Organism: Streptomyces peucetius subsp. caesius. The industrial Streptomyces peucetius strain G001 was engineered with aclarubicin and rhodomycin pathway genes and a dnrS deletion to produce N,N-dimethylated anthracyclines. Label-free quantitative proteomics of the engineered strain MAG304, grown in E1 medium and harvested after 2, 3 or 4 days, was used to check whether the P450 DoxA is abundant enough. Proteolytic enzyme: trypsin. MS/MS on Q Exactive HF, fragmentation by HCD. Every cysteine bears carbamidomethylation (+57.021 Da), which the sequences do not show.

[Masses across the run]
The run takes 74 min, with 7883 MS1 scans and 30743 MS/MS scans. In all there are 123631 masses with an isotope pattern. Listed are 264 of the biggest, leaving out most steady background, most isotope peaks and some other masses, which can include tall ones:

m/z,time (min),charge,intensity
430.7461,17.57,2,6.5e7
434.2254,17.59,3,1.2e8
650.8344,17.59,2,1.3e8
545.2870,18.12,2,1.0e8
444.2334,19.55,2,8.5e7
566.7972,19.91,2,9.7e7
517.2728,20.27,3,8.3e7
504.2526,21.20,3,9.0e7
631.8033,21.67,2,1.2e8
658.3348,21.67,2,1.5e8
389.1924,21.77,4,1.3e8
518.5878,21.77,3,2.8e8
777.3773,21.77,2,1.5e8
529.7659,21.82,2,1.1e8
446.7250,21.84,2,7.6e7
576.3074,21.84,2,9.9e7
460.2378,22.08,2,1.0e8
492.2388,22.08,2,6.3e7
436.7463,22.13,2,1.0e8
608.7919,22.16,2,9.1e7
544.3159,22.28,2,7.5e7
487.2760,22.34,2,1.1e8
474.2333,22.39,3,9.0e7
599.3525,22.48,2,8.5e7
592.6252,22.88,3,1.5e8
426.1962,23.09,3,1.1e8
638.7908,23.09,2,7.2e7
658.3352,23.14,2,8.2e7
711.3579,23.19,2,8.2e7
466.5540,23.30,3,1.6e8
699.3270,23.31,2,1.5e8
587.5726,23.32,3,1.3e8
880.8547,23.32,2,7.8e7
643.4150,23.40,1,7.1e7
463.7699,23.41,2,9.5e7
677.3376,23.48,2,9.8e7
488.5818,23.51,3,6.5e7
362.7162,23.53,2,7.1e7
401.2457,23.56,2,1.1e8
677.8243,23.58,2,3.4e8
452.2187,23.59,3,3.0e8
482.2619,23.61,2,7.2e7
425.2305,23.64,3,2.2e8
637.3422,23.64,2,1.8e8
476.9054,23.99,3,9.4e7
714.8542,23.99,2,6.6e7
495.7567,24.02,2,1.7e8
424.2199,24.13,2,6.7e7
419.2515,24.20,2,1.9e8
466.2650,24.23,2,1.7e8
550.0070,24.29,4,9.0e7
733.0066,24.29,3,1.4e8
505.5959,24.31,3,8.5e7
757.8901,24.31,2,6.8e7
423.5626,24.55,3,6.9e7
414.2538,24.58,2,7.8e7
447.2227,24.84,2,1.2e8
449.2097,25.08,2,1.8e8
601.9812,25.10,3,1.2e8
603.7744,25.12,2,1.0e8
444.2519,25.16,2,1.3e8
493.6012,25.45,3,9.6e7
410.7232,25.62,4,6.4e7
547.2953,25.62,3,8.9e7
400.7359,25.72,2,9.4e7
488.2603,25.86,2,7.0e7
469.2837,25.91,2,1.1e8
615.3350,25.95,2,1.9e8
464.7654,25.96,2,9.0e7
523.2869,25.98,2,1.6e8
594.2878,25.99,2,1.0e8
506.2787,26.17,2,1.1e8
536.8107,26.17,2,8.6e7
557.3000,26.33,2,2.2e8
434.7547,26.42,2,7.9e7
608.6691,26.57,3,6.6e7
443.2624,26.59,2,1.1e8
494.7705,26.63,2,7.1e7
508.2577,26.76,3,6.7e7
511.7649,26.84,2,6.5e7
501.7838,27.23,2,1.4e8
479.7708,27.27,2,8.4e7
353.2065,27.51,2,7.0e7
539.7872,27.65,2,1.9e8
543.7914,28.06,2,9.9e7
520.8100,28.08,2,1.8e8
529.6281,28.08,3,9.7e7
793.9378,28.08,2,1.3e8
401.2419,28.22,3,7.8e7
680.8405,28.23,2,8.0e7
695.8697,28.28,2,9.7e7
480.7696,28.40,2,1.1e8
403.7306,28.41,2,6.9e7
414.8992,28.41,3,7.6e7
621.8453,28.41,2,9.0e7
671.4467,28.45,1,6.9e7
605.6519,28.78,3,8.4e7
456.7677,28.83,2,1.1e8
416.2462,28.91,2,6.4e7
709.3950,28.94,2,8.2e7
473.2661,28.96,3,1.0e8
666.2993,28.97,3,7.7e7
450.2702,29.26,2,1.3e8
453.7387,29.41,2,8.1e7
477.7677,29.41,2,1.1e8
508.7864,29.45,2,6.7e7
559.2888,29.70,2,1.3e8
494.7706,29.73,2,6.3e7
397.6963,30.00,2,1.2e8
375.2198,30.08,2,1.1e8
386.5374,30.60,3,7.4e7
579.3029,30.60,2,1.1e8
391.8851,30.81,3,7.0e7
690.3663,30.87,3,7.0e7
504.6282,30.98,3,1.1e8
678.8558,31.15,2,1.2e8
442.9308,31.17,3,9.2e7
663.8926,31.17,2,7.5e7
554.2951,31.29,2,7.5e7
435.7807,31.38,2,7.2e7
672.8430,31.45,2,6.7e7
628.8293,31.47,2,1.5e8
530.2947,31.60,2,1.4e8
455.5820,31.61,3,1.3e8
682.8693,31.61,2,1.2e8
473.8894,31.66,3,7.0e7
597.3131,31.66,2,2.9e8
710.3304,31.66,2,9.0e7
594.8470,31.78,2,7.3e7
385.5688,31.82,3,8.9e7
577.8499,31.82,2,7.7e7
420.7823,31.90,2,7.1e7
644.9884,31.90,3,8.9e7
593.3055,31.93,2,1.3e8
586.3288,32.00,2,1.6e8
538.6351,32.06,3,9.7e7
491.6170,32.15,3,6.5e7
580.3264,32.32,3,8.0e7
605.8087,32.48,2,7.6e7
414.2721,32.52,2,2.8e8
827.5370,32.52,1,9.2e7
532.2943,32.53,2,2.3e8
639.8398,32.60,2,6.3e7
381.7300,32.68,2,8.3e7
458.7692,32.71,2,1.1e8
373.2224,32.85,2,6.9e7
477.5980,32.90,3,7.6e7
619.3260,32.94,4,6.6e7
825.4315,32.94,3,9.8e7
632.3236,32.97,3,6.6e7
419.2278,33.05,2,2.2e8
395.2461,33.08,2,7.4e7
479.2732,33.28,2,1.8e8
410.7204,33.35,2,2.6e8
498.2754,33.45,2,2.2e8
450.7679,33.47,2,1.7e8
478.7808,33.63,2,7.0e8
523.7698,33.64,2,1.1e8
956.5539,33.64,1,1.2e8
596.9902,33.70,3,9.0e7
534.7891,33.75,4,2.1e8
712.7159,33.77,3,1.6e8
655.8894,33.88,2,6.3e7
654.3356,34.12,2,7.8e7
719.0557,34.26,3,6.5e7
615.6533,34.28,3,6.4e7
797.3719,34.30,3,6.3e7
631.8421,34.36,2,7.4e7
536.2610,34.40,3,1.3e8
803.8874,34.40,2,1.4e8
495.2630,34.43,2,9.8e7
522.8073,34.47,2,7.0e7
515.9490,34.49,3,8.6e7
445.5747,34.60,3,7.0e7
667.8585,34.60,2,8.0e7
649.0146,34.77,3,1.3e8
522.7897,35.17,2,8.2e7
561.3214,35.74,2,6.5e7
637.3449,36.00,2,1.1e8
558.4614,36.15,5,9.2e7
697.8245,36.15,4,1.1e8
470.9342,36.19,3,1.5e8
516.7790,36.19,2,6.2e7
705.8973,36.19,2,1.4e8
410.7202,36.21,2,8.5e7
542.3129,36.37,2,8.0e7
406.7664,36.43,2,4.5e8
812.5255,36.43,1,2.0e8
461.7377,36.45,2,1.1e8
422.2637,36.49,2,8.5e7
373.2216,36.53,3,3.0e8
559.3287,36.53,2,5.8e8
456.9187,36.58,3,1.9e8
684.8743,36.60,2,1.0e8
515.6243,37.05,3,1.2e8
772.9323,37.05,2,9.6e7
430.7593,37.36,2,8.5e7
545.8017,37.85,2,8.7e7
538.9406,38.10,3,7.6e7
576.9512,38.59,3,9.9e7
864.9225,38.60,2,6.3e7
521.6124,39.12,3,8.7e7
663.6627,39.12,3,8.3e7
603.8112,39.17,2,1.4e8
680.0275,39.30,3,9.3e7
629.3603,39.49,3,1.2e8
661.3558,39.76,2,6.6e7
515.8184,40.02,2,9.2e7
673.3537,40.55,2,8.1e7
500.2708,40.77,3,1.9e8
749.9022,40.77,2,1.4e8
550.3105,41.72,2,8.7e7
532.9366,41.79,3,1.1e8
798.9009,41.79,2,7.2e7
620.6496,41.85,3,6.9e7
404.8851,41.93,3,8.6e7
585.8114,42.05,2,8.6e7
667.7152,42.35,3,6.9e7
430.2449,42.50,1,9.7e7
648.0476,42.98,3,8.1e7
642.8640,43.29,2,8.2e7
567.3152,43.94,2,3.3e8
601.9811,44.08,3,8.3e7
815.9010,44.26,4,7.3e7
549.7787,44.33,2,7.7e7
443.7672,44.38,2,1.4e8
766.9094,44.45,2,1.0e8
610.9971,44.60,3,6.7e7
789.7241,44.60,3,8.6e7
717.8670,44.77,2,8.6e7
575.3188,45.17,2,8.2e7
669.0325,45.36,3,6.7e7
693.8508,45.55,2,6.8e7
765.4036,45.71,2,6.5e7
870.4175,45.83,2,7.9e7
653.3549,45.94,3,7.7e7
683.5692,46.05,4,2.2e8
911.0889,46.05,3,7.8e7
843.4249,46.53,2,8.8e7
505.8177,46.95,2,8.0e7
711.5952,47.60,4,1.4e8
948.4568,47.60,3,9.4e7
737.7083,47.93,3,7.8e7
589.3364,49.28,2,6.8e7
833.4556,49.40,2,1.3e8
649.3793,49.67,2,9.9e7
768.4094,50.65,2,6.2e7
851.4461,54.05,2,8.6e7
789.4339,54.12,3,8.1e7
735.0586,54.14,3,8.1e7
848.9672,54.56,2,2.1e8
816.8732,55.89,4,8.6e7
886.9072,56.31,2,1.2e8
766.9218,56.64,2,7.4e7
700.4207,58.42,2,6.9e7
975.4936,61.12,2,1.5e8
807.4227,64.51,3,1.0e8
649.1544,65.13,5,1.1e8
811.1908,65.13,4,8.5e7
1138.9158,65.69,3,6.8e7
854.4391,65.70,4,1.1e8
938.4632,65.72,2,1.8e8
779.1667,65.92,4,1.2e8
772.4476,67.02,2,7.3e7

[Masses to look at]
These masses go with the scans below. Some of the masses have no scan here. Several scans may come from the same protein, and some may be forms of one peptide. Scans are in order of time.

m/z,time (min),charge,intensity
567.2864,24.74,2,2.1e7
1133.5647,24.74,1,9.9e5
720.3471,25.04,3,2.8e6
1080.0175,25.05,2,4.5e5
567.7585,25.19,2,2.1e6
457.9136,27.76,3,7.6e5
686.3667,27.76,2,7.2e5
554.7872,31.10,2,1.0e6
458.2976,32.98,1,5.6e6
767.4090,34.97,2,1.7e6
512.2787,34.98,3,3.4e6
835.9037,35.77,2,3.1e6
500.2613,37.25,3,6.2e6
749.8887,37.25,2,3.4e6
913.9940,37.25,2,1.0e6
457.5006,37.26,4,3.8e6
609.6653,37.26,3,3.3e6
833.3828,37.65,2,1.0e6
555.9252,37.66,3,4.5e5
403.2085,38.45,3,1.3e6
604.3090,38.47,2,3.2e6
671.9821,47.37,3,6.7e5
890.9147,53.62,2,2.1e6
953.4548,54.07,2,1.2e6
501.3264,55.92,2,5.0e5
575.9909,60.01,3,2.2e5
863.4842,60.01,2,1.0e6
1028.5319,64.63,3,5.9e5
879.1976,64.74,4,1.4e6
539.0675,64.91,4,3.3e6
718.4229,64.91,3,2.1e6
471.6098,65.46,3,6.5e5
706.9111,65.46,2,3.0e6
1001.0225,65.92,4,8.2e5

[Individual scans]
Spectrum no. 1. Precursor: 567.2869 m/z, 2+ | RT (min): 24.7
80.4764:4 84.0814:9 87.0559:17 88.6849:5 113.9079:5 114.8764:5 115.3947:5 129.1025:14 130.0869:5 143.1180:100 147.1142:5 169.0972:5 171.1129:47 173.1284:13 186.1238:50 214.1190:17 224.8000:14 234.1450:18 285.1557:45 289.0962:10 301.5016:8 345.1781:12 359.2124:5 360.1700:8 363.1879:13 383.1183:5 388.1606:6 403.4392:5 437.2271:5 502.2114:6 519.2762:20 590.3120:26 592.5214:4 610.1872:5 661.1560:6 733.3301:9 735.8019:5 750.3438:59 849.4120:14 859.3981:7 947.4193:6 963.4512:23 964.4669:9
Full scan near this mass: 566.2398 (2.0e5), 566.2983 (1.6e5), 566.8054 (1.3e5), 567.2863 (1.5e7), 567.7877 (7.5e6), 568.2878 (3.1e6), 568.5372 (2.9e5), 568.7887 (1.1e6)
Suggested sequence: AVNVCAGVESK (firm, 99%)
Matched peaks: 143.12 [a2] | 750.34 [y7] | 186.12 [internal-VN-CO] | 171.11 [b2] | 285.16 [b3] | 590.31 [y6] | 963.45 [y9] | 519.28 [y5] | 234.15 [y2] | 214.12 [internal-VN] | 87.06 [imm. N] | 849.41 [y8] | 129.10 [y1-H2O] | 363.19 [y3] | 345.18 [y3-H2O] | 289.10 [internal-CAG] | 84.08 [imm. K-NH3] | 147.11 [y1] | 130.09 [y1-NH3]

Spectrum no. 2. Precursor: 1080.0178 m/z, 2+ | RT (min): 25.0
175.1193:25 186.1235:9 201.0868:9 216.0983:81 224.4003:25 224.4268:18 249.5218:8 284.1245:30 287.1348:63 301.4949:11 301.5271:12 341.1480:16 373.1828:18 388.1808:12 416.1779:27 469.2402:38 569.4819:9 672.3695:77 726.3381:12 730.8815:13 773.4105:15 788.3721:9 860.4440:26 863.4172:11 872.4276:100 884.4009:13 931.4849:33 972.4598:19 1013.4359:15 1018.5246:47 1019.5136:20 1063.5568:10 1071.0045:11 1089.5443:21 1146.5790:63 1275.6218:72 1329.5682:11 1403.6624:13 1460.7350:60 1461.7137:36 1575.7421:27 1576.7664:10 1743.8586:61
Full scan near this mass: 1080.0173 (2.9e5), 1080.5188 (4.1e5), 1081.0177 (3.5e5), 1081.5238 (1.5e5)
Suggested sequence: SQAEPADGKEGASASTPSLAER (firm, 99%)
Matched peaks: 872.43 [y18^2] | 216.10 [b2] | 672.37 [y6] | 1275.62 [y13] | 287.13 [b3] | 1146.58 [y12] | 1743.86 [y18] | 1460.74 [y15] | 1018.52 [y10] | 469.24 [internal-PADGK] | 931.48 [y9] | 284.12 [internal-PAD] | 1575.74 [y16] | 416.18 [b4] | 860.44 [y8] | 175.12 [y1] | 1089.54 [y11] | 972.46 [y20^2] | 341.15 [internal-PADG] | 1013.44 [b10] | 773.41 [y7] | 884.40 [b9] | 730.88 [y15^2] | 388.18 [a4] | 1071.00 [precursor-H2O^2] | 863.42 [y18-H2O^2] | 788.37 [y16^2] | 201.09 [internal-AE] | 186.12 [internal-GK]

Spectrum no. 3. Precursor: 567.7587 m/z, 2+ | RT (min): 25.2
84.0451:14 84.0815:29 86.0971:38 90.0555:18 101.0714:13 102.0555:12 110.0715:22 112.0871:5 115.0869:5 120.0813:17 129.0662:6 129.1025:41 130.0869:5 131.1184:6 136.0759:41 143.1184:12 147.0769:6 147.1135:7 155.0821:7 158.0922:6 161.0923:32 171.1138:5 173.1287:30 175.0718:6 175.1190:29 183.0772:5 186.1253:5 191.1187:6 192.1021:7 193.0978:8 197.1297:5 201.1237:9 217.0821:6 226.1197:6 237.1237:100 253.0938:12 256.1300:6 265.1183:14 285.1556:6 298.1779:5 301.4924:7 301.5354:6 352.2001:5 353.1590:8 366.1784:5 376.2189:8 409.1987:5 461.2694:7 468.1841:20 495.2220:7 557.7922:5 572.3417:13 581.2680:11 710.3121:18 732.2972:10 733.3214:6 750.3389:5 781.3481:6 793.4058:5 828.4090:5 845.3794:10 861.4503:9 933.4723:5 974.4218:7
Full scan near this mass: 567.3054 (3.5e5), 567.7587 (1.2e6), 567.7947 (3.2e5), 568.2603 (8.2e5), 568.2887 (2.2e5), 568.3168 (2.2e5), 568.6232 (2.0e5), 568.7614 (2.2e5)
Suggested sequence: TYSQHDLEAA (fair, 65%)
Source protein: Lrp/AsnC ligand binding domain-containing protein (OGH68_09390, A0ABY6I7F6), if the peptide is right
Matched peaks: 237.12 [a2] | 136.08 [imm. Y] | 86.10 [imm. L/I] | 161.09 [y2] | 110.07 [imm. H] | 468.18 [internal-SQHD] | 90.06 [y1] | 84.05 [imm. E-H2O] | 265.12 [b2] | 101.07 [imm. Q] | 102.06 [imm. E] | 845.38 [b7] | 732.30 [b6] | 353.16 [internal-SQH] | 495.22 [internal-HDLE] | 974.42 [b8] | 366.18 [internal-HDL]

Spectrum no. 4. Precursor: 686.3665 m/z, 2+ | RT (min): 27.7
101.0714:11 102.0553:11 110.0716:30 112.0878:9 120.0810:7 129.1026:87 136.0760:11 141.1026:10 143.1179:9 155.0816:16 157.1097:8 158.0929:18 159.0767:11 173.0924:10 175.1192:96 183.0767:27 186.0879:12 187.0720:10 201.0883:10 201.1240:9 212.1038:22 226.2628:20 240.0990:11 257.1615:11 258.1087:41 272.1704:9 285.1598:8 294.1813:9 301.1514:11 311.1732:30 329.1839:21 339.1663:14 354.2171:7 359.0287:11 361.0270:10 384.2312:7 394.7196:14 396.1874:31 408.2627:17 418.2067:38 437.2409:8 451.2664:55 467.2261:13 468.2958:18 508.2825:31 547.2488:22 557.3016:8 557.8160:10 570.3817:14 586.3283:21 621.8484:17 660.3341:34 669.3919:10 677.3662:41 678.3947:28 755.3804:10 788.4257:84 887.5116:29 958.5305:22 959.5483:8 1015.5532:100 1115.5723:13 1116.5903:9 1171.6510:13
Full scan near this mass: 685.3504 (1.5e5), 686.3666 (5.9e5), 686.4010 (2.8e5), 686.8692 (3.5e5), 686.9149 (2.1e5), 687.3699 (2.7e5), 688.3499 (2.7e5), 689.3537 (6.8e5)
Suggested sequence: EAGVGAVKLEGGER (firm, 99%)
Source protein: 3-methyl-2-oxobutanoate hydroxymethyltransferase (panB, A0ABY6I730)
Matched peaks: 1015.55 [y10] | 175.12 [y1] | 788.43 [y7] | 677.37 [precursor-H2O^2] | 258.11 [b3] | 418.21 [y4] | 660.33 [y6] | 508.28 [y10^2] | 396.19 [b5-H2O] | 887.51 [y8] | 183.08 [b2-H2O] | 547.25 [y5] | 958.53 [y9] | 586.33 [y12^2] | 158.09 [y1-NH3] | 621.85 [y13^2] | 339.17 [b4-H2O] | 394.72 [y7^2] | 1171.65 [y12] | 467.23 [b6-H2O] | 102.06 [a1] | 240.10 [b3-H2O] | 159.08 [internal-EG-CO] | 173.09 [a2] | 187.07 [internal-EG] | 201.09 [b2] | 557.82 [y11^2] | 112.09 [imm. R-NH3] | 157.11 [y1-H2O]

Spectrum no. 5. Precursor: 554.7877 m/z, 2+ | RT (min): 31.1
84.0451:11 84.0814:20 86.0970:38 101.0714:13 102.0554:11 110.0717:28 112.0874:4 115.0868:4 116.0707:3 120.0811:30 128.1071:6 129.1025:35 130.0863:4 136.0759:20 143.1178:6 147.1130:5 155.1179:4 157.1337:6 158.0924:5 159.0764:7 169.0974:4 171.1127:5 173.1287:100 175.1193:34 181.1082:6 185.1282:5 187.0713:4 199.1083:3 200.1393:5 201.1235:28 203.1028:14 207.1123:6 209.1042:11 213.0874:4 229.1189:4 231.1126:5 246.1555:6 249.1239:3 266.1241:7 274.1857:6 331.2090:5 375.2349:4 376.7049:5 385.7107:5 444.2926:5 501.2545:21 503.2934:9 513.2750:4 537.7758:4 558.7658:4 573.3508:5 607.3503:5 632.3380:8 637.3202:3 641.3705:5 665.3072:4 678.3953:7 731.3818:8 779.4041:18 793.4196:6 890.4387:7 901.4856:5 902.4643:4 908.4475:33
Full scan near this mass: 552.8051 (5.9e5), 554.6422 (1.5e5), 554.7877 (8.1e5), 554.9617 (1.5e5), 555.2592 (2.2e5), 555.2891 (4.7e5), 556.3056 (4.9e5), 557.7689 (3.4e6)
Suggested sequence: TVEFEQTVR (firm, 99%)
Matched peaks: 173.13 [a2] | 175.12 [y1] | 908.45 [y7] | 120.08 [imm. F] | 201.12 [b2] | 779.40 [y6] | 101.07 [imm. Q] | 84.05 [imm. E-H2O] | 102.06 [imm. E] | 503.29 [y4] | 632.34 [y5] | 890.44 [y7-H2O] | 274.19 [y2] | 158.09 [y1-NH3] | 112.09 [imm. R-NH3] | 375.23 [y3] | 229.12 [internal-VE]
Looks chimeric with: LRGEGKEVDAYIVGR [z=3] - 331.21 [y3] | 444.29 [y4] | 513.28 [b5] | 641.37 [b6] | 678.40 [y6] | 793.42 [y7]

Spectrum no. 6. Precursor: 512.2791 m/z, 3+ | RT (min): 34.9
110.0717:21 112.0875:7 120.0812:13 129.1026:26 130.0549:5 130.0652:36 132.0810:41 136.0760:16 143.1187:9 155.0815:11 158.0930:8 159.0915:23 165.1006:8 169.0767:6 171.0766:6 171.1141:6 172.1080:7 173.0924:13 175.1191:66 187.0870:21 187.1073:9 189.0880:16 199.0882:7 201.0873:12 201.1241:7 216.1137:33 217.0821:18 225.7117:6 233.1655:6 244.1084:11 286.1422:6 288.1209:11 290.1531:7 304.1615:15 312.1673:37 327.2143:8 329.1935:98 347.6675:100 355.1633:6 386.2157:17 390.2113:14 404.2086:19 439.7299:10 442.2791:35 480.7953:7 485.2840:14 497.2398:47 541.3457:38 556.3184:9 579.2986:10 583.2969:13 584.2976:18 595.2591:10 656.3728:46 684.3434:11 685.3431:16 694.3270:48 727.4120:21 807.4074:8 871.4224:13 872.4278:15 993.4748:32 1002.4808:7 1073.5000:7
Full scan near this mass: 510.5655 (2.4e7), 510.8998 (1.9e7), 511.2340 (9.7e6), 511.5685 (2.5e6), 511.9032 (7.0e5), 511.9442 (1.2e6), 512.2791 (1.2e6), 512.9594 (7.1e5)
Suggested sequence: VARHDDLADVIPGR via the M+1 peak (firm, 99%)
Source protein: Lrp/AsnC ligand binding domain-containing protein (OGH68_09390, A0ABY6I7F6)
Matched peaks: 347.67 [b6^2] | 329.19 [y3] | 175.12 [y1] | 694.33 [b6] | 497.24 [b9^2] | 656.37 [y6] | 541.35 [y5] | 312.17 [y3-NH3] | 442.28 [y4] | 993.47 [b9] | 110.07 [imm. H] | 727.41 [y7] | 404.21 [b7^2] | 155.08 [internal-PG] | 439.73 [b8^2] | 579.30 [b5] | 143.12 [a2] | 327.21 [b3] | 165.10 [y3^2] | 158.09 [y1-NH3] | 807.41 [b7] | 112.09 [imm. R-NH3] | 290.15 [b5^2] | 286.14 [internal-ADV] | 171.11 [b2]

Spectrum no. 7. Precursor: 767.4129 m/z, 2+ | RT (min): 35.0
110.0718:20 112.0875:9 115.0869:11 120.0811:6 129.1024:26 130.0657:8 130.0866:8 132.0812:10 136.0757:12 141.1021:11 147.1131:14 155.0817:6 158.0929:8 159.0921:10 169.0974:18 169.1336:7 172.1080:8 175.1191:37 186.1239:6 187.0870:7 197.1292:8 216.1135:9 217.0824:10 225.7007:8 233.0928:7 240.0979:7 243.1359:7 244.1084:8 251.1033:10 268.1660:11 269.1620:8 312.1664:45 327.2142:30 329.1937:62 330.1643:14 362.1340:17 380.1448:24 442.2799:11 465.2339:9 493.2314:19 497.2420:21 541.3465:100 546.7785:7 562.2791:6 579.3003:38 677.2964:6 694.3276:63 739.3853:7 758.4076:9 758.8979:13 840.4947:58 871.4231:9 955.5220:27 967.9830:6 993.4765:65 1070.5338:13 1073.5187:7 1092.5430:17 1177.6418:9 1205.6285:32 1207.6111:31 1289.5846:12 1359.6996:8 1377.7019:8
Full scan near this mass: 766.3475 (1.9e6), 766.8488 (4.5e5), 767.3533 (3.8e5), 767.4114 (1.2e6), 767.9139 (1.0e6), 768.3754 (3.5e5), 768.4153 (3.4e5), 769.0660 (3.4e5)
Suggested sequence: VARHDDLADVIPGR (firm, 99%)
Source protein: Lrp/AsnC ligand binding domain-containing protein (OGH68_09390, A0ABY6I7F6)
Matched peaks: 541.35 [y5] | 993.48 [b9] | 694.33 [b6] | 329.19 [y3] | 840.49 [y8] | 312.17 [y3-NH3] | 579.30 [b5] | 175.12 [y1] | 1205.63 [b11] | 1207.61 [y11] | 327.21 [b3] | 955.52 [y9] | 497.24 [b9^2] | 110.07 [imm. H] | 1092.54 [b10] | 758.90 [precursor-NH3^2] | 442.28 [y4] | 268.17 [internal-IPG] | 1177.64 [a11] | 758.41 [precursor-H2O^2] | 112.09 [imm. R-NH3] | 1359.70 [b13] | 158.09 [y1-NH3] | 546.78 [b10^2] | 677.30 [b6-NH3] | 155.08 [internal-PG] | 562.28 [b5-NH3]

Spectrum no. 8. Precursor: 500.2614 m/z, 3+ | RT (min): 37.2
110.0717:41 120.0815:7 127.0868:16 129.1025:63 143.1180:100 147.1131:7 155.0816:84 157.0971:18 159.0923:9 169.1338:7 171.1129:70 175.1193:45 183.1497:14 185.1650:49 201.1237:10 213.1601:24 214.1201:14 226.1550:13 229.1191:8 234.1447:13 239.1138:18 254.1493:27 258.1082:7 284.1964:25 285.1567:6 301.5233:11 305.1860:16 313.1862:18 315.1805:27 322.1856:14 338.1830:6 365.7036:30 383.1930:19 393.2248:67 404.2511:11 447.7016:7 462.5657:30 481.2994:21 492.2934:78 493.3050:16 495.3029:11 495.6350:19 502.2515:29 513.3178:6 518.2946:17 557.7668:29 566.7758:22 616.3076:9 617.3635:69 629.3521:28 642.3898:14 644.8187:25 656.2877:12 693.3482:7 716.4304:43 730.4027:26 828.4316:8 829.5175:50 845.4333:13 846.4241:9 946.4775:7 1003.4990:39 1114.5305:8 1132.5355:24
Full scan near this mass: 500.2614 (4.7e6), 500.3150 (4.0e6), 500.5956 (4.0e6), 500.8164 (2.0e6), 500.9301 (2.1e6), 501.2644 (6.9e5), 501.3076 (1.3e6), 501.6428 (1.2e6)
Suggested sequence: IPGVEGTDTHVAFR (firm, 99%)
Source protein: Lrp/AsnC ligand binding domain-containing protein (OGH68_09390, A0ABY6I7F6)
Matched peaks: 492.29 [y4] | 393.22 [y3] | 175.12 [y1] | 110.07 [imm. H] | 1003.50 [y9] | 365.70 [y6^2] | 462.57 [y13^3] | 502.25 [y9^2] | 557.77 [y10-H2O^2] | 629.35 [y5] | 254.15 [internal-PGV] | 315.18 [y5^2] | 730.40 [y6] | 644.82 [y12^2] | 1132.54 [y10] | 566.78 [y10^2] | 383.19 [internal-PGVE] | 183.15 [a2] | 322.19 [y2] | 845.43 [y7] | 616.31 [y11^2] | 1114.53 [y10-H2O] | 946.48 [y8] | 693.35 [y13^2] | 120.08 [imm. F] | 338.18 [internal-THV]
Looks chimeric with: AVLVVNVASK [z=2] - 147.11 [y1] | 171.11 [b2] | 234.14 [y2] | 284.20 [b3] | 404.25 [y4] | 518.29 [y5] | 617.36 [y6] | 716.43 [y7] | 829.52 [y8]

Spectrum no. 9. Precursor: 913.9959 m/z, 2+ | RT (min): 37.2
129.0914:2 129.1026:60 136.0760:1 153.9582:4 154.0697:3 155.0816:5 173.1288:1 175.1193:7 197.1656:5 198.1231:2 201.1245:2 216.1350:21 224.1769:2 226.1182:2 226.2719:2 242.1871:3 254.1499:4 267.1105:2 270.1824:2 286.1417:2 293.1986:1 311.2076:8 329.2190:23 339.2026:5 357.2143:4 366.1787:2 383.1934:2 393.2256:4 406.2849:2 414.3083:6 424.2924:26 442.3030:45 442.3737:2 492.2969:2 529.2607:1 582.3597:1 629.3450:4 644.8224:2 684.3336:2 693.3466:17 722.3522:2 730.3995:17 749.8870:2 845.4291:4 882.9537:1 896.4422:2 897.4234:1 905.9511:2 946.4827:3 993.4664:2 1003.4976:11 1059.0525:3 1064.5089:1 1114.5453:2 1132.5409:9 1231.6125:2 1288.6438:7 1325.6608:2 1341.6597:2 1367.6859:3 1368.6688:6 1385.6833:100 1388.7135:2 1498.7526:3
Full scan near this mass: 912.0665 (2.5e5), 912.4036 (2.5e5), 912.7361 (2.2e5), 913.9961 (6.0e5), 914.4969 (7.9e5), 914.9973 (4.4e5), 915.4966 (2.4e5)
Against scan 8, this peptide measures about 328.21 Da heavier. Recurring here: scan 8's y4, y6, y7, y8, y9, y10, y12^2 and y13^2.
Suggested sequence: ISKIPGVEGTDTHVAFR (firm, 99%)
Source protein: Lrp/AsnC ligand binding domain-containing protein (OGH68_09390, A0ABY6I7F6)
Matched peaks: 1385.68 [y13] | 442.30 [b4] | 424.29 [b4-H2O] | 329.22 [b3] | 216.14 [internal-SK] | 693.35 [y13^2] | 730.40 [y6] | 1003.50 [y9] | 1132.54 [y10] | 311.21 [b3-H2O] | 175.12 [y1] | 414.31 [a4] | 1368.67 [y13-NH3] | 155.08 [internal-PG] | 393.23 [y3] | 254.15 [internal-PGV] | 845.43 [y7] | 242.19 [internal-KI] | 1367.69 [y13-H2O] | 946.48 [y8] | 383.19 [internal-PGVE] | 1231.61 [y11] | 492.30 [y4] | 201.12 [b2] | 684.33 [y13-H2O^2] | 198.12 [internal-SK-H2O] | 644.82 [y12^2] | 286.14 [internal-GVE] | 749.89 [y14^2] | 173.13 [a2]

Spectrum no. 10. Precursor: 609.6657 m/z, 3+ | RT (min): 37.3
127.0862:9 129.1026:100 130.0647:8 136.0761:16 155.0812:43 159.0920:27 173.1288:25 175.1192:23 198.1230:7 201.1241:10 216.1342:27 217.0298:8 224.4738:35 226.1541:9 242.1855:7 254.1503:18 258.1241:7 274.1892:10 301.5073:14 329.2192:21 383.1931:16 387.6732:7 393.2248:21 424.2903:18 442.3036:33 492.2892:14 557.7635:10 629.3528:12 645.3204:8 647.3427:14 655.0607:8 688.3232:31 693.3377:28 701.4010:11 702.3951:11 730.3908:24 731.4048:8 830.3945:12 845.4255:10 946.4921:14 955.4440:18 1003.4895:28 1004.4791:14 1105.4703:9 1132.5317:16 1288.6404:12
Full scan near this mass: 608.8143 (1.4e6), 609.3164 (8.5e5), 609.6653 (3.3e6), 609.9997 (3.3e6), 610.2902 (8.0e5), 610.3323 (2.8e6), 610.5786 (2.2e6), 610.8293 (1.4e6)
The same neutral mass as scan 9, at another charge and at about the same time. The peaks in common include scan 9's y3, y4, y6, y7, y8, y9, y10 and y13^2.
Suggested sequence: ISKIPGVEGTDTHVAFR (firm, 99%)
Source protein: Lrp/AsnC ligand binding domain-containing protein (OGH68_09390, A0ABY6I7F6)
Matched peaks: 442.30 [b4] | 1003.49 [y9] | 693.34 [y13^2] | 173.13 [a2] | 730.39 [y6] | 175.12 [y1] | 393.22 [y3] | 329.22 [b3] | 424.29 [b4-H2O] | 254.15 [internal-PGV] | 1132.53 [y10] | 383.19 [internal-PGVE] | 946.49 [y8] | 492.29 [y4] | 1288.64 [y12] | 629.35 [y5] | 201.12 [b2] | 845.43 [y7] | 557.76 [y10-H2O^2]

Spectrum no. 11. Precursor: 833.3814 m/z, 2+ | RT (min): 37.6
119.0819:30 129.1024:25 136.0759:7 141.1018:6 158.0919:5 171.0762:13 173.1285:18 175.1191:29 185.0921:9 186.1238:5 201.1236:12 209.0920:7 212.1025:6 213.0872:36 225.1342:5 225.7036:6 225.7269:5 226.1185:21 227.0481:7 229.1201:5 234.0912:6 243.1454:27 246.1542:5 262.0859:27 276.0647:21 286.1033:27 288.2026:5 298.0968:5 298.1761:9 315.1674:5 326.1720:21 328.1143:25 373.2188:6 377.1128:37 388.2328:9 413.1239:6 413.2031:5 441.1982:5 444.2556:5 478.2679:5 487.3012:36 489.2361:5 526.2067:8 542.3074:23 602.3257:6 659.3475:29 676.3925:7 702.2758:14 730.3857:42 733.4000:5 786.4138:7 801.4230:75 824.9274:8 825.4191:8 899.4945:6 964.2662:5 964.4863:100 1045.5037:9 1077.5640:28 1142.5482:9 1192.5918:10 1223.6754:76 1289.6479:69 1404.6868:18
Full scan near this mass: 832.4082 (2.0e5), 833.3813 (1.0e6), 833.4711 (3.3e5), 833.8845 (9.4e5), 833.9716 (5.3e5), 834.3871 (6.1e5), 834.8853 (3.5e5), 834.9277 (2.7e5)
Suggested sequence: TCDPDIYAAGDVAAAR (firm, 99%)
Matched peaks: 964.49 [y10] | 801.42 [y9] | 1289.65 [y13] | 730.39 [y8] | 377.11 [b3] | 487.30 [y5] | 213.09 [internal-DP] | 175.12 [y1] | 659.35 [y7] | 1077.56 [y11] | 262.09 [b2] | 328.11 [internal-DPD] | 276.06 [internal-CD] | 326.17 [internal-PDI] | 1404.69 [y14] | 702.28 [b6] | 1192.59 [y12] | 185.09 [internal-DP-CO] | 388.23 [y4] | 136.08 [imm. Y] | 234.09 [a2] | 602.33 [y6] | 246.15 [y2] | 441.20 [internal-DPDI] | 229.12 [internal-DI] | 489.24 [internal-PDIY] | 158.09 [y1-NH3]
Looks chimeric with: TVNKPNLLENVAPTR [z=2] - 201.12 [b2] | 315.17 [b3] | 373.22 [y3] | 444.26 [y4] | 786.41 [y7] | 899.49 [y8] | 1223.68 [y11]

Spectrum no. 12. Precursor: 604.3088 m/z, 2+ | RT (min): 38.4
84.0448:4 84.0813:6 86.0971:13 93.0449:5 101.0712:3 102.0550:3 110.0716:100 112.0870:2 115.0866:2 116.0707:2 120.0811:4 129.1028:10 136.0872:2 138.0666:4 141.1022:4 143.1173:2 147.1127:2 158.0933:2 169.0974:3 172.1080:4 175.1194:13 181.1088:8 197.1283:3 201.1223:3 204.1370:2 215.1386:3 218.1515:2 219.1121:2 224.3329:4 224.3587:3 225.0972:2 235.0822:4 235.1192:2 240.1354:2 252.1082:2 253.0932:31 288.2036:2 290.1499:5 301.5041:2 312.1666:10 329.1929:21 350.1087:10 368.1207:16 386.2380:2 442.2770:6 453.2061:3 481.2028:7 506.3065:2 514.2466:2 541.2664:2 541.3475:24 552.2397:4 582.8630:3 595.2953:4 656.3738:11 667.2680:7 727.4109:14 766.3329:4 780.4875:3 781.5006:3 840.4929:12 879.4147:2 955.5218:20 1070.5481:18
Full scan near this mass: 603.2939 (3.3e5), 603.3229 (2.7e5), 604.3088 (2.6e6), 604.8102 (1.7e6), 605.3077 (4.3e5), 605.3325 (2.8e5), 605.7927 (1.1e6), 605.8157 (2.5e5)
Against scan 7, this peptide measures about 326.21 Da lighter. The peaks in common include that scan's y1, y3, y4, y5, y8 and y9. Moved by the same mass: scan 7's b5 to 253.09 (b2 here), b6 to 368.12 (b3 here), b9 to 667.27 (b6 here), b10 to 766.33 (b7 here), b11 to 879.41 (b8 here).
Suggested sequence: HDDLADVIPGR (firm, 99%)
Source protein: Lrp/AsnC ligand binding domain-containing protein (OGH68_09390, A0ABY6I7F6)
Matched peaks: 110.07 [imm. H] | 253.09 [b2] | 541.35 [y5] | 329.19 [y3] | 955.52 [y9] | 1070.55 [y10] | 368.12 [b3] | 727.41 [y7] | 86.10 [imm. L/I] | 175.12 [y1] | 840.49 [y8] | 656.37 [y6] | 312.17 [y3-NH3] | 350.11 [b3-H2O] | 481.20 [b4] | 667.27 [b6] | 442.28 [y4] | 766.33 [b7] | 595.30 [precursor-H2O^2] | 235.08 [b2-H2O] | 552.24 [b5] | 453.21 [a4] | 158.09 [y1-NH3] | 879.41 [b8] | 112.09 [imm. R-NH3] | 225.10 [a2]

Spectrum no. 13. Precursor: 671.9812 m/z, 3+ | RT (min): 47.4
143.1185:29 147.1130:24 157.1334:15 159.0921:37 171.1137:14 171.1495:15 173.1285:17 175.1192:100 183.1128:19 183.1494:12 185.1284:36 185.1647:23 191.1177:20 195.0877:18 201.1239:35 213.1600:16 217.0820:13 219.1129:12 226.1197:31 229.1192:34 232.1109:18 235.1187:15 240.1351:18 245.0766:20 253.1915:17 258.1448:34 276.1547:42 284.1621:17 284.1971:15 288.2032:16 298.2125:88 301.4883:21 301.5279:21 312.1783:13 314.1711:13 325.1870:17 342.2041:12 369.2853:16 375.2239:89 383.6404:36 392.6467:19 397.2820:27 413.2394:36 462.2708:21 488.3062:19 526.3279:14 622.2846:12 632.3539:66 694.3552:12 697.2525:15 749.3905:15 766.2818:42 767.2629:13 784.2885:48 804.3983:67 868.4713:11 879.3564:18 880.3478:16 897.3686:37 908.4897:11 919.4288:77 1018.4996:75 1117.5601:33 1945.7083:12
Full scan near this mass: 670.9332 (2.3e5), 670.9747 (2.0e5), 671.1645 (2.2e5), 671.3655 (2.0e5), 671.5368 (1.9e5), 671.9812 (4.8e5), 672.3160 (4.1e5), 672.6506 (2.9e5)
Suggested sequence: GHSDDANSLVVDGDSAWLR (firm, 99%)
Matched peaks: 175.12 [y1] | 919.43 [y8] | 1018.50 [y9] | 804.40 [y7] | 632.35 [y5] | 784.29 [b8] | 766.28 [b8-H2O] | 159.09 [imm. W] | 897.37 [b9] | 383.64 [b8-H2O^2] | 201.12 [internal-SL] | 1117.56 [y10] | 185.16 [internal-LV-CO] | 183.11 [internal-SL-H2O] | 392.65 [b8^2] | 195.09 [b2] | 879.36 [b9-H2O] | 173.13 [internal-SL-CO] | 288.20 [y2] | 213.16 [internal-LV] | 880.35 [b9-NH3] | 697.25 [b7] | 767.26 [b8-NH3] | 314.17 [internal-VVD]

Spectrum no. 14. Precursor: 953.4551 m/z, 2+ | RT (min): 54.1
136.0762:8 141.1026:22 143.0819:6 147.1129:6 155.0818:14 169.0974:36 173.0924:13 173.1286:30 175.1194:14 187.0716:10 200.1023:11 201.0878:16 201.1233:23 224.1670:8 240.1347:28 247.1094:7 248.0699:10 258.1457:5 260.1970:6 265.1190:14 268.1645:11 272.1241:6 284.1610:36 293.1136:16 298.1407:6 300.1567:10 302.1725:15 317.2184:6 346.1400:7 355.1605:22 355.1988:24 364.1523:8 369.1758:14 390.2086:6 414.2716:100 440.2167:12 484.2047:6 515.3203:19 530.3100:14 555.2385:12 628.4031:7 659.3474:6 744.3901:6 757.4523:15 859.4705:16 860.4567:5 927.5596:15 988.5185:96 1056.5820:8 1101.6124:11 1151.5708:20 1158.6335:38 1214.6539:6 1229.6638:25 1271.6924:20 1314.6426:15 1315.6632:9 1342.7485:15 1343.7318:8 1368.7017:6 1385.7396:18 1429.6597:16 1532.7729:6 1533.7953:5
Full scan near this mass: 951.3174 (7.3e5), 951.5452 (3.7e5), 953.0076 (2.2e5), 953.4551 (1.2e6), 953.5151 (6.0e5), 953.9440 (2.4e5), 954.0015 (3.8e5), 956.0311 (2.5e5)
Suggested sequence: EYALDYYESLEGANIR (good, 90%)
Matched peaks: 988.52 [y9] | 1151.57 [y10] | 1429.66 [y12] | 859.47 [y8] | 293.11 [b2] | 1314.64 [y11] | 265.12 [a2] | 175.12 [y1] | 530.31 [y5] | 300.16 [internal-ALD] | 136.08 [imm. Y] | 364.15 [b3] | 346.14 [b3-H2O] | 659.35 [y6]

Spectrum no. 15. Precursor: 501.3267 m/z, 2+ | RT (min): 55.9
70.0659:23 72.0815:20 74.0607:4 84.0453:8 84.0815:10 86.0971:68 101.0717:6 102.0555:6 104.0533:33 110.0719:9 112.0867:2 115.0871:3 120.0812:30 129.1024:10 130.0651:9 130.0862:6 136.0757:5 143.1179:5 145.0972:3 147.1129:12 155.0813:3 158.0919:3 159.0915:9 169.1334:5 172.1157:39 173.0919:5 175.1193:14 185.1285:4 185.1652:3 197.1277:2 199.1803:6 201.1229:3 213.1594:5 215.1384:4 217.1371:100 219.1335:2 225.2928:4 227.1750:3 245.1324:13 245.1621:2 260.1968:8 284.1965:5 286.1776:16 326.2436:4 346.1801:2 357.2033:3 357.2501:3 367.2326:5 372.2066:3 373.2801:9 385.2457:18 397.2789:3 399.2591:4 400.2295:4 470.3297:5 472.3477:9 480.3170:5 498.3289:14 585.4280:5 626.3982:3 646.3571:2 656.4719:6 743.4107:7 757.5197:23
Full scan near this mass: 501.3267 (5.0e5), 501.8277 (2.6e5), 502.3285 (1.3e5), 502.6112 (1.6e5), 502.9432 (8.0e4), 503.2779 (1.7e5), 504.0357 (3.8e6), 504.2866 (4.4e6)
Suggested sequence: MITAIVLIK (firm, 99%)
Source protein: Lrp/AsnC ligand binding domain-containing protein (OGH68_09390, A0ABY6I7F6)
Matched peaks: 217.14 [a2] | 86.10 [imm. L/I] | 104.05 [imm. M] | 757.52 [y7] | 72.08 [imm. V] | 385.25 [internal-TAIV] | 286.18 [internal-ITA] | 245.13 [b2] | 147.11 [y1] | 129.10 [y1-H2O] | 84.08 [imm. K-NH3] | 373.28 [y3] | 472.35 [y4] | 260.20 [y2] | 656.47 [y6] | 199.18 [internal-LI-CO] | 130.09 [y1-NH3] | 284.20 [internal-AIV] | 585.43 [y5] | 173.09 [internal-TA] | 213.16 [internal-IV] | 215.14 [internal-IT] | 326.24 [internal-IVL] | 74.06 [imm. T] | 185.13 [internal-AI] | 399.26 [internal-ITAI] | 397.28 [internal-AIVL] | 185.17 [internal-IV-CO] | 145.10 [internal-TA-CO] | 155.08 [internal-TA-H2O] | 227.18 [internal-LI] | 197.13 [internal-IT-H2O] | 346.18 [b3]

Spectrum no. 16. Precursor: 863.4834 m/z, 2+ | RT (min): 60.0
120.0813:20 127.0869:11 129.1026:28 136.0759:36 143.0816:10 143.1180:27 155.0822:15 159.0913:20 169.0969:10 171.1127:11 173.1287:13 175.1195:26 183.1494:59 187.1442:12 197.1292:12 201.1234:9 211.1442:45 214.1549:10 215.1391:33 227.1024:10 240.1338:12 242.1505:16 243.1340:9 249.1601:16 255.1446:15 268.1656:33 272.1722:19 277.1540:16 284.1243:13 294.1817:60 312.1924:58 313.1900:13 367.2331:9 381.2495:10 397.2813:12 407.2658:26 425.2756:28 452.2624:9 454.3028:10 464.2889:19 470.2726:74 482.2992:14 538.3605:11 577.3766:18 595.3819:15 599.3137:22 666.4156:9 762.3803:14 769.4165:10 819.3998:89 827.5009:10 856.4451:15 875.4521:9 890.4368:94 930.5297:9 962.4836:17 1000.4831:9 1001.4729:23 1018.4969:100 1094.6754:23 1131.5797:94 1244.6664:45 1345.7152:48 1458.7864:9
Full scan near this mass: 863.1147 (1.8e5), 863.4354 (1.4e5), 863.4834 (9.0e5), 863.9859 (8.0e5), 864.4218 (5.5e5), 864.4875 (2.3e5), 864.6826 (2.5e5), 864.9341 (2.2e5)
Suggested sequence: GLPLTLLQAGYEPTPR (firm, 99%)
Matched peaks: 1018.50 [y9] | 890.44 [y8] | 1131.58 [y10] | 819.40 [y7] | 470.27 [y4] | 294.18 [internal-PLT-H2O] | 183.15 [internal-LP-CO] | 312.19 [internal-PLT] | 1345.72 [y12] | 211.14 [internal-LP] | 1244.67 [y11] | 136.08 [imm. Y] | 268.17 [b3] | 215.14 [internal-LT] | 425.28 [internal-LPLT] | 143.12 [a2] | 175.12 [y1] | 1001.47 [y9-NH3] | 599.31 [y5] | 272.17 [y2] | 464.29 [b5-H2O] | 577.38 [b6-H2O] | 242.15 [internal-LQ] | 595.38 [b6] | 255.14 [y2-NH3] | 482.30 [b5] | 762.38 [y6] | 313.19 [internal-LQA] | 187.14 [internal-LT-CO] | 197.13 [internal-LT-H2O] | 538.36 [internal-PLTLL] | 171.11 [b2] | 769.42 [y14-H2O^2] | 214.15 [internal-LQ-CO] | 454.30 [a5] | 381.25 [b4] | 227.10 [internal-EP] | 666.42 [internal-PLTLLQ] | 1458.79 [y13] | 1000.48 [y9-H2O] | 452.26 [y4-H2O]

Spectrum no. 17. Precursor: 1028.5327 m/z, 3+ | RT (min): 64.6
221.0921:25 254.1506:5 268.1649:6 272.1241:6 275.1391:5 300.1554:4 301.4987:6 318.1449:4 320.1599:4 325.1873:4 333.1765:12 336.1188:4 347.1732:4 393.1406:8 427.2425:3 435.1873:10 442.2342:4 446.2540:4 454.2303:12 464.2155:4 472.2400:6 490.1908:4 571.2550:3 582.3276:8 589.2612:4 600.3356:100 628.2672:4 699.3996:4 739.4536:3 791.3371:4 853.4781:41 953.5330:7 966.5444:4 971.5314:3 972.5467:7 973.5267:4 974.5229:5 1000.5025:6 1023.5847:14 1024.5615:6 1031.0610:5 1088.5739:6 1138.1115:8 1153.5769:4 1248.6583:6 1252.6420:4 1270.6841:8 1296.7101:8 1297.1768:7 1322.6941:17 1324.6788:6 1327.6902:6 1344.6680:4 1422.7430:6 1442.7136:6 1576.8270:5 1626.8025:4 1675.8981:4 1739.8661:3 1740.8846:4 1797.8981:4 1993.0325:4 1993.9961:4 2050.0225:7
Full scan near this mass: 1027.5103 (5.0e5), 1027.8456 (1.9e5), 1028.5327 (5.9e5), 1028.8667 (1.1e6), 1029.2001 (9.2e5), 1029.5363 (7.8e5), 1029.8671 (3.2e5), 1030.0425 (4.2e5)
Suggested sequence: YGVDGPGYVDLALLRGDPSDGLPGVPGIGEK (firm, 99%)
Source protein: 5'-3' exonuclease (OGH68_06780, A0ABY6II49)
Matched peaks: 600.34 [y6] | 853.48 [y9] | 221.09 [b2] | 1322.69 [y14] | 1023.58 [y11] | 333.18 [y3] | 454.23 [internal-PGIGE] | 435.19 [b4] | 582.33 [y6-H2O] | 1138.11 [y23^2] | 1088.57 [y22^2] | 268.16 [internal-GLP] | 272.12 [internal-GVD] | 254.15 [internal-PGV] | 974.52 [y20^2] | 1031.06 [y21^2] | 589.26 [b6] | 318.14 [internal-PGY] | 320.16 [b3] | 699.40 [y7] | 325.19 [internal-GLPG] | 446.25 [y4] | 300.16 [internal-DLA] | 628.27 [b7-H2O] | 791.34 [b8-H2O] | 427.24 [y9^2] | 571.26 [b6-H2O]

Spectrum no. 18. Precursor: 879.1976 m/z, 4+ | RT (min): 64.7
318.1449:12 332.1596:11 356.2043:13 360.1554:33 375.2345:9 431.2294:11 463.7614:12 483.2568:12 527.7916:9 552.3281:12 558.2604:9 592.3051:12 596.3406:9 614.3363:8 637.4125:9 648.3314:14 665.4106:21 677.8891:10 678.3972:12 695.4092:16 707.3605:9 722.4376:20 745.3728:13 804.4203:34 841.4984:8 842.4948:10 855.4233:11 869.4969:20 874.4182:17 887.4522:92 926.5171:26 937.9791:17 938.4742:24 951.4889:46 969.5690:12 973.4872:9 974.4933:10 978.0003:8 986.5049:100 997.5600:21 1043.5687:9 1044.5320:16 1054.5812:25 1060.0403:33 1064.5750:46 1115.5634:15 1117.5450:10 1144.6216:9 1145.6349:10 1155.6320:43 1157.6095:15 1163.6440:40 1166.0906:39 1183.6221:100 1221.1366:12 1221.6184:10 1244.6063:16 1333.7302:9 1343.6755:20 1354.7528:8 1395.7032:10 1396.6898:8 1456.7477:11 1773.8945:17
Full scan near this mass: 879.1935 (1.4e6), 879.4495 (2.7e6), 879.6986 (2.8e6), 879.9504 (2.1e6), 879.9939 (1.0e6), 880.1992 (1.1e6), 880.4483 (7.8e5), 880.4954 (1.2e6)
Suggested sequence: AAGRPVIGFGAGEPDFPTPGYIVEAAVEACRNPK (firm, 99%)
Matched peaks: 1183.62 [b13] | 986.50 [y18^2] | 887.45 [y16^2] | 1155.63 [a13] | 1166.09 [y21^2] | 1060.04 [y19^2] | 360.16 [internal-PDF] | 926.52 [b10] | 1054.58 [b12] | 938.47 [y17^2 13C] | 665.41 [b7] | 997.56 [b11] | 869.50 [b9] | 1343.68 [y12] | 722.44 [b8] | 874.42 [y7] | 937.98 [y17^2] | 1773.89 [y16] | 1044.53 [y9] | 1244.61 [y11] | 1115.56 [y10] | 745.37 [y6] | 356.20 [b4] | 592.31 [b13^2] | 318.14 [internal-PGY] | 552.33 [b6] | 463.76 [b10^2] | 969.57 [a11] | 431.23 [internal-PGYI] | 1456.75 [y13] | 974.49 [y8 13C] | 1117.55 [y20^2] | 1395.70 [b15] | 558.26 [internal-PDFPT] | 973.49 [y8] | 637.41 [a7] | 527.79 [b12^2] | 978.00 [y18-NH3^2] | 1396.69 [y26^2]

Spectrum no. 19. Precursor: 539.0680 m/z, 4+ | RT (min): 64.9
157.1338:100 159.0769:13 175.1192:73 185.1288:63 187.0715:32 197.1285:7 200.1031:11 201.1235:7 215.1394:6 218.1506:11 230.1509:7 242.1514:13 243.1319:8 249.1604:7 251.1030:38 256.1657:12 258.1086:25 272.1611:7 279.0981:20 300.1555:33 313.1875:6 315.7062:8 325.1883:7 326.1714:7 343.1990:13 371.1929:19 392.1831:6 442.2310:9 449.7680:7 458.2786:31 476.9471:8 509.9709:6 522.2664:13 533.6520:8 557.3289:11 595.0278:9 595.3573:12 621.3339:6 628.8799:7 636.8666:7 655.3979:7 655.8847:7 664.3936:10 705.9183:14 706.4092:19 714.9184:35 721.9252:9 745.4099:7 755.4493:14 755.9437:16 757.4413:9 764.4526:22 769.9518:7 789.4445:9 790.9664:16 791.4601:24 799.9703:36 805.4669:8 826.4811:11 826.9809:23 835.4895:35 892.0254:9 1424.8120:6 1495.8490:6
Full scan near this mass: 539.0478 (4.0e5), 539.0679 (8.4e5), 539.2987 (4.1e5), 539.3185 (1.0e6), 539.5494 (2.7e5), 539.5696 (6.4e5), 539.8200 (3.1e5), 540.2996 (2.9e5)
Suggested sequence: LAGELAAVTALLDREVSLRR (firm, 99%)
Source protein: ATP synthase subunit delta (atpH, A0ABY6IBP6)
Matched peaks: 157.13 [a2] | 175.12 [y1] | 185.13 [b2] | 799.97 [y14^2] | 835.49 [y15^2] | 714.92 [y12^2] | 300.16 [internal-GEL] | 187.07 [internal-GE] | 458.28 [y7^2] | 258.11 [internal-AGE] | 791.46 [y14-NH3^2] | 826.98 [y15-NH3^2] | 764.45 [y13^2] | 706.41 [y12-NH3^2] | 371.19 [b4] | 755.94 [y13-NH3^2] | 790.97 [y14-H2O^2] | 705.92 [y12-H2O^2] | 755.45 [y13-H2O^2] | 242.15 [b3] | 159.08 [internal-GE-CO] | 343.20 [a4] | 256.17 [internal-LAA] | 595.36 [y16^3 13C] | 557.33 [y15^3] | 664.39 [y11^2] | 595.03 [y16^3] | 892.03 [y16^2] | 533.65 [y14^3] | 476.95 [y12^3] | 243.13 [internal-EL] | 315.71 [y5^2] | 201.12 [internal-VT] | 628.88 [y10^2] | 272.16 [internal-AVT] | 655.88 [y11-NH3^2] | 449.77 [y7-NH3^2] | 215.14 [internal-EL-CO] | 509.97 [y13^3]

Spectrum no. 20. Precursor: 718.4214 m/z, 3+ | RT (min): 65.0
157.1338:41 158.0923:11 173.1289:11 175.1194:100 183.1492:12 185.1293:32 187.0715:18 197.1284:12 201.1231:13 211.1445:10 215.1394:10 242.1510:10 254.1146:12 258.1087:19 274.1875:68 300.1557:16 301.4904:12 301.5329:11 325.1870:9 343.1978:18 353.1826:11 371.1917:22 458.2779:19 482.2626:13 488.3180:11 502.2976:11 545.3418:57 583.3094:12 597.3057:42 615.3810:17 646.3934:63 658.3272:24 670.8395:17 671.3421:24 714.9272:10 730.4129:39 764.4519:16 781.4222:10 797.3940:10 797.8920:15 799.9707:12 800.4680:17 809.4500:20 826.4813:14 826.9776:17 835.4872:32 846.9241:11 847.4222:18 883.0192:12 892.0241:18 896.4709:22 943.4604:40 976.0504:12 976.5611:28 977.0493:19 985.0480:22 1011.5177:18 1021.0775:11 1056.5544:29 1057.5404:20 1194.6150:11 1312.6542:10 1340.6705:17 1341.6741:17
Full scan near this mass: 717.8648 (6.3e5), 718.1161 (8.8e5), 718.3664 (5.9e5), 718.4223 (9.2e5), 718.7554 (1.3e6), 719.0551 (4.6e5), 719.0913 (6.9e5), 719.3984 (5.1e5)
Same neutral mass as scan 19, in a different charge state and at about the same time. The peaks in common include that scan's b4, y1, y7^2, y12^2, y13^2, y14^2, y15^2 and y16^2.
Suggested sequence: LAGELAAVTALLDREVSLRR (firm, 99%)
Source protein: ATP synthase subunit delta (atpH, A0ABY6IBP6)
Matched peaks: 175.12 [y1] | 157.13 [a2] | 185.13 [b2] | 835.49 [y15^2] | 976.56 [y18-NH3^2] | 985.05 [y18^2] | 371.19 [b4] | 458.28 [y7^2] | 258.11 [internal-AGE] | 343.20 [a4] | 892.02 [y16^2] | 800.47 [y14^2 13C] | 826.98 [y15-NH3^2] | 764.45 [y13^2] | 300.16 [internal-GEL] | 826.48 [b9] | 799.97 [y14^2] | 976.05 [y18-H2O^2] | 883.02 [y16-H2O^2] | 158.09 [y1-NH3] | 353.18 [b4-H2O] | 714.93 [y12^2] | 242.15 [b3]
Looks chimeric with: RAFPGEIGDLHFPSSVFDSYTGSLLR [z=4] - 488.32 [y4] | 545.34 [y5] | 658.33 [b6] | 809.45 [y7] | 943.46 [b9] | 1011.52 [y9] | 1056.55 [b10] | 1340.67 [b12]

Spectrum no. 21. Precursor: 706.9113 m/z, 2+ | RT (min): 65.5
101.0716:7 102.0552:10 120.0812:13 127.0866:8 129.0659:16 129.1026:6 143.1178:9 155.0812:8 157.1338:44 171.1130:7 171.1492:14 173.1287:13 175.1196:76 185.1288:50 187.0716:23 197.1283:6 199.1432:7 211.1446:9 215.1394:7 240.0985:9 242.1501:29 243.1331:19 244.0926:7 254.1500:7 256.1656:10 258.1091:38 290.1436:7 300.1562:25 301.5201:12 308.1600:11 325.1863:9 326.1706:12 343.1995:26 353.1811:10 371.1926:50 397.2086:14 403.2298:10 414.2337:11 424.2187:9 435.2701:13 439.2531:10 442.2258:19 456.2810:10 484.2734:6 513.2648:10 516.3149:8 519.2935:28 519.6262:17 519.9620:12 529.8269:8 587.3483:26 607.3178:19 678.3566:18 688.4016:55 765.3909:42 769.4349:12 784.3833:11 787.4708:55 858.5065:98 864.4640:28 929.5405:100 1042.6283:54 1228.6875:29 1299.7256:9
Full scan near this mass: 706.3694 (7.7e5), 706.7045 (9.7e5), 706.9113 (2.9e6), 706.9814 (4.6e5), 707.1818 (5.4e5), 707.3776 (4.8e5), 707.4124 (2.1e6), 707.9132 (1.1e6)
Relative to scan 20, the neutral mass is about 740.43 Da lighter. The peaks in common include that scan's b2, b3, b4 and y1.
Suggested sequence: LAGELAAVTALLDR (firm, 99%)
Source protein: ATP synthase subunit delta (atpH, A0ABY6IBP6)
Matched peaks: 929.54 [y9] | 858.51 [y8] | 175.12 [y1] | 787.47 [y7] | 688.40 [y6] | 1042.63 [y10] | 371.19 [b4] | 185.13 [b2] | 157.13 [a2] | 258.11 [internal-AGE] | 1228.69 [y12] | 242.15 [b3] | 343.20 [a4] | 587.35 [y5] | 300.16 [internal-GEL] | 187.07 [internal-GE] | 243.13 [internal-EL] | 129.07 [internal-AG] | 256.17 [internal-LAA] | 403.23 [y3] | 102.06 [imm. E] | 456.28 [a5] | 353.18 [b4-H2O] | 240.10 [internal-AGE-H2O] | 143.12 [internal-AV-CO] | 1299.73 [y13] | 516.31 [y4] | 215.14 [internal-EL-CO] | 290.14 [y2] | 101.07 [internal-AG-CO] | 171.11 [internal-AV] | 484.27 [b5]
Looks chimeric with: VVDGAGNAVLEQVVSAGDIFR [z=3] - 199.14 [b2] | 435.27 [y3] | 607.32 [y5] | 678.36 [y6] | 765.39 [y7] | 864.46 [y8]

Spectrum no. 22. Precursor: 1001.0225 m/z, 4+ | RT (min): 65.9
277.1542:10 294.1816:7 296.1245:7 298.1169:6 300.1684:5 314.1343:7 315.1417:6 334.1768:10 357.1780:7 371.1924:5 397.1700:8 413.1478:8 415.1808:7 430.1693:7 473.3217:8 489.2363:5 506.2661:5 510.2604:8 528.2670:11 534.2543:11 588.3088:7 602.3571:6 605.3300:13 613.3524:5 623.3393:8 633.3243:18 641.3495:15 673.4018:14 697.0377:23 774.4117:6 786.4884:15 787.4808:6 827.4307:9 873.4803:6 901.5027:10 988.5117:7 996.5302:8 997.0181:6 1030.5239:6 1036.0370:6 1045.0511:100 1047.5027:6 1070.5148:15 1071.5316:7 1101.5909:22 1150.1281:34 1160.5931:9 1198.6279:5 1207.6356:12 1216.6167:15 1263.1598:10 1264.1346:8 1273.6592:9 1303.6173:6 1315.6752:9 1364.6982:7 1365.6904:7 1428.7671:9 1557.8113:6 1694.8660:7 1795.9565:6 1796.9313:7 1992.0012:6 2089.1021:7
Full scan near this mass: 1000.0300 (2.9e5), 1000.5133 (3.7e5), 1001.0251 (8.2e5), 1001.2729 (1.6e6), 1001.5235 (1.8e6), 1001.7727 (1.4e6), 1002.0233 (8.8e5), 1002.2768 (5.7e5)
Suggested sequence: YLGAEVPSETLLWQDPLPPVTHELVDAEDIAELKGR (firm, 99%)
Matched peaks: 1045.05 [y19^2] | 1150.13 [y21^2] | 697.04 [y19^3] | 1101.59 [y10] | 633.32 [b6] | 641.35 [internal-PSETLL] | 786.49 [y7] | 1216.62 [y11] | 673.40 [y6] | 605.33 [a6] | 1207.64 [y22^2] | 528.27 [internal-PSETL] | 534.25 [b5] | 277.15 [b2] | 1263.16 [y23-NH3^2] | 901.50 [y8] | 334.18 [b3] | 1315.68 [y12] | 1273.66 [b12] | 1160.59 [b11] | 1428.77 [y13] | 996.53 [y18^2] | 473.32 [y4] | 357.18 [internal-GAEV] | 314.13 [internal-PSE] | 415.18 [internal-PSET] | 1694.87 [y15] | 296.12 [internal-PSE-H2O] | 430.17 [internal-WQD] | 1364.70 [y24^2] | 2089.10 [y19] | 294.18 [internal-PPV] | 1557.81 [y14] | 602.36 [y5] | 1047.50 [b10] | 1036.04 [y19-H2O^2] | 1992.00 [y18] | 300.17 [internal-LW] | 1198.63 [y11-H2O] | 371.19 [internal-LGAE]

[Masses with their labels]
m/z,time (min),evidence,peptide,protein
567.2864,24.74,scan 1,AVNVCAGVESK,-
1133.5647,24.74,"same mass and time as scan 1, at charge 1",AVNVCAGVESK,-
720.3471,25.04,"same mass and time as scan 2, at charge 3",SQAEPADGKEGASASTPSLAER,-
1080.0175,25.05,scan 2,SQAEPADGKEGASASTPSLAER,-
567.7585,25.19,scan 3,TYSQHDLEAA (uncertain),"Lrp/AsnC ligand binding domain-containing protein (A0ABY6I7F6), if the peptide is right"
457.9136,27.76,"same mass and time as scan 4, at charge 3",EAGVGAVKLEGGER,panB
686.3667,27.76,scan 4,EAGVGAVKLEGGER,panB
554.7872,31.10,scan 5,TVEFEQTVR,-
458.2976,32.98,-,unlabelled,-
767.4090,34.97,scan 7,VARHDDLADVIPGR,Lrp/AsnC ligand binding domain-containing protein (A0ABY6I7F6)
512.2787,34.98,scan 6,VARHDDLADVIPGR via the M+1 peak,Lrp/AsnC ligand binding domain-containing protein (A0ABY6I7F6)
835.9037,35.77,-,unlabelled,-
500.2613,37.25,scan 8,IPGVEGTDTHVAFR,Lrp/AsnC ligand binding domain-containing protein (A0ABY6I7F6)
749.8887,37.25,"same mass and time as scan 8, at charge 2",IPGVEGTDTHVAFR,Lrp/AsnC ligand binding domain-containing protein (A0ABY6I7F6)
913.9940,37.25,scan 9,ISKIPGVEGTDTHVAFR,Lrp/AsnC ligand binding domain-containing protein (A0ABY6I7F6)
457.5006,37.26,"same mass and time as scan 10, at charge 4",ISKIPGVEGTDTHVAFR,Lrp/AsnC ligand binding domain-containing protein (A0ABY6I7F6)
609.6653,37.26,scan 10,ISKIPGVEGTDTHVAFR,Lrp/AsnC ligand binding domain-containing protein (A0ABY6I7F6)
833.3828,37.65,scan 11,TCDPDIYAAGDVAAAR,-
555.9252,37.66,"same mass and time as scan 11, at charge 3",TCDPDIYAAGDVAAAR,-
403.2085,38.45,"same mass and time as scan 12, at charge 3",HDDLADVIPGR,Lrp/AsnC ligand binding domain-containing protein (A0ABY6I7F6)
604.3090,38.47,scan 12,HDDLADVIPGR,Lrp/AsnC ligand binding domain-containing protein (A0ABY6I7F6)
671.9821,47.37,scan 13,GHSDDANSLVVDGDSAWLR,-
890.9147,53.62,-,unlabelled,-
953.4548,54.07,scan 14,EYALDYYESLEGANIR,-
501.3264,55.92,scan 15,MITAIVLIK,Lrp/AsnC ligand binding domain-containing protein (A0ABY6I7F6)
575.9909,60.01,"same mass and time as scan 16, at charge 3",GLPLTLLQAGYEPTPR,-
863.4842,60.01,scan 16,GLPLTLLQAGYEPTPR,-
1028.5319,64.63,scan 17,YGVDGPGYVDLALLRGDPSDGLPGVPGIGEK,5'-3' exonuclease (A0ABY6II49)
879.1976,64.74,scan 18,AAGRPVIGFGAGEPDFPTPGYIVEAAVEACRNPK,-
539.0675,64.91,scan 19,LAGELAAVTALLDREVSLRR,atpH
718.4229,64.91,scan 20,LAGELAAVTALLDREVSLRR,atpH
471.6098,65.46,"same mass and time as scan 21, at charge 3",LAGELAAVTALLDR,atpH
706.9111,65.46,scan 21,LAGELAAVTALLDR,atpH
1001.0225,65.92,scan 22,YLGAEVPSETLLWQDPLPPVTHELVDAEDIAELKGR,-

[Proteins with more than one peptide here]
- Scans 6, 7, 8, 9, 10, 12 and 15: 5 peptides of Lrp/AsnC ligand binding domain-containing protein (OGH68_09390, A0ABY6I7F6). These scans cover residues 1-9 and 46-76 of its 93 residues. Scan 3 may belong here too.
- Scans 19, 20 and 21: 2 peptides of ATP synthase subunit delta (atpH, A0ABY6IBP6). These scans cover residues 30-49 of its 271 residues.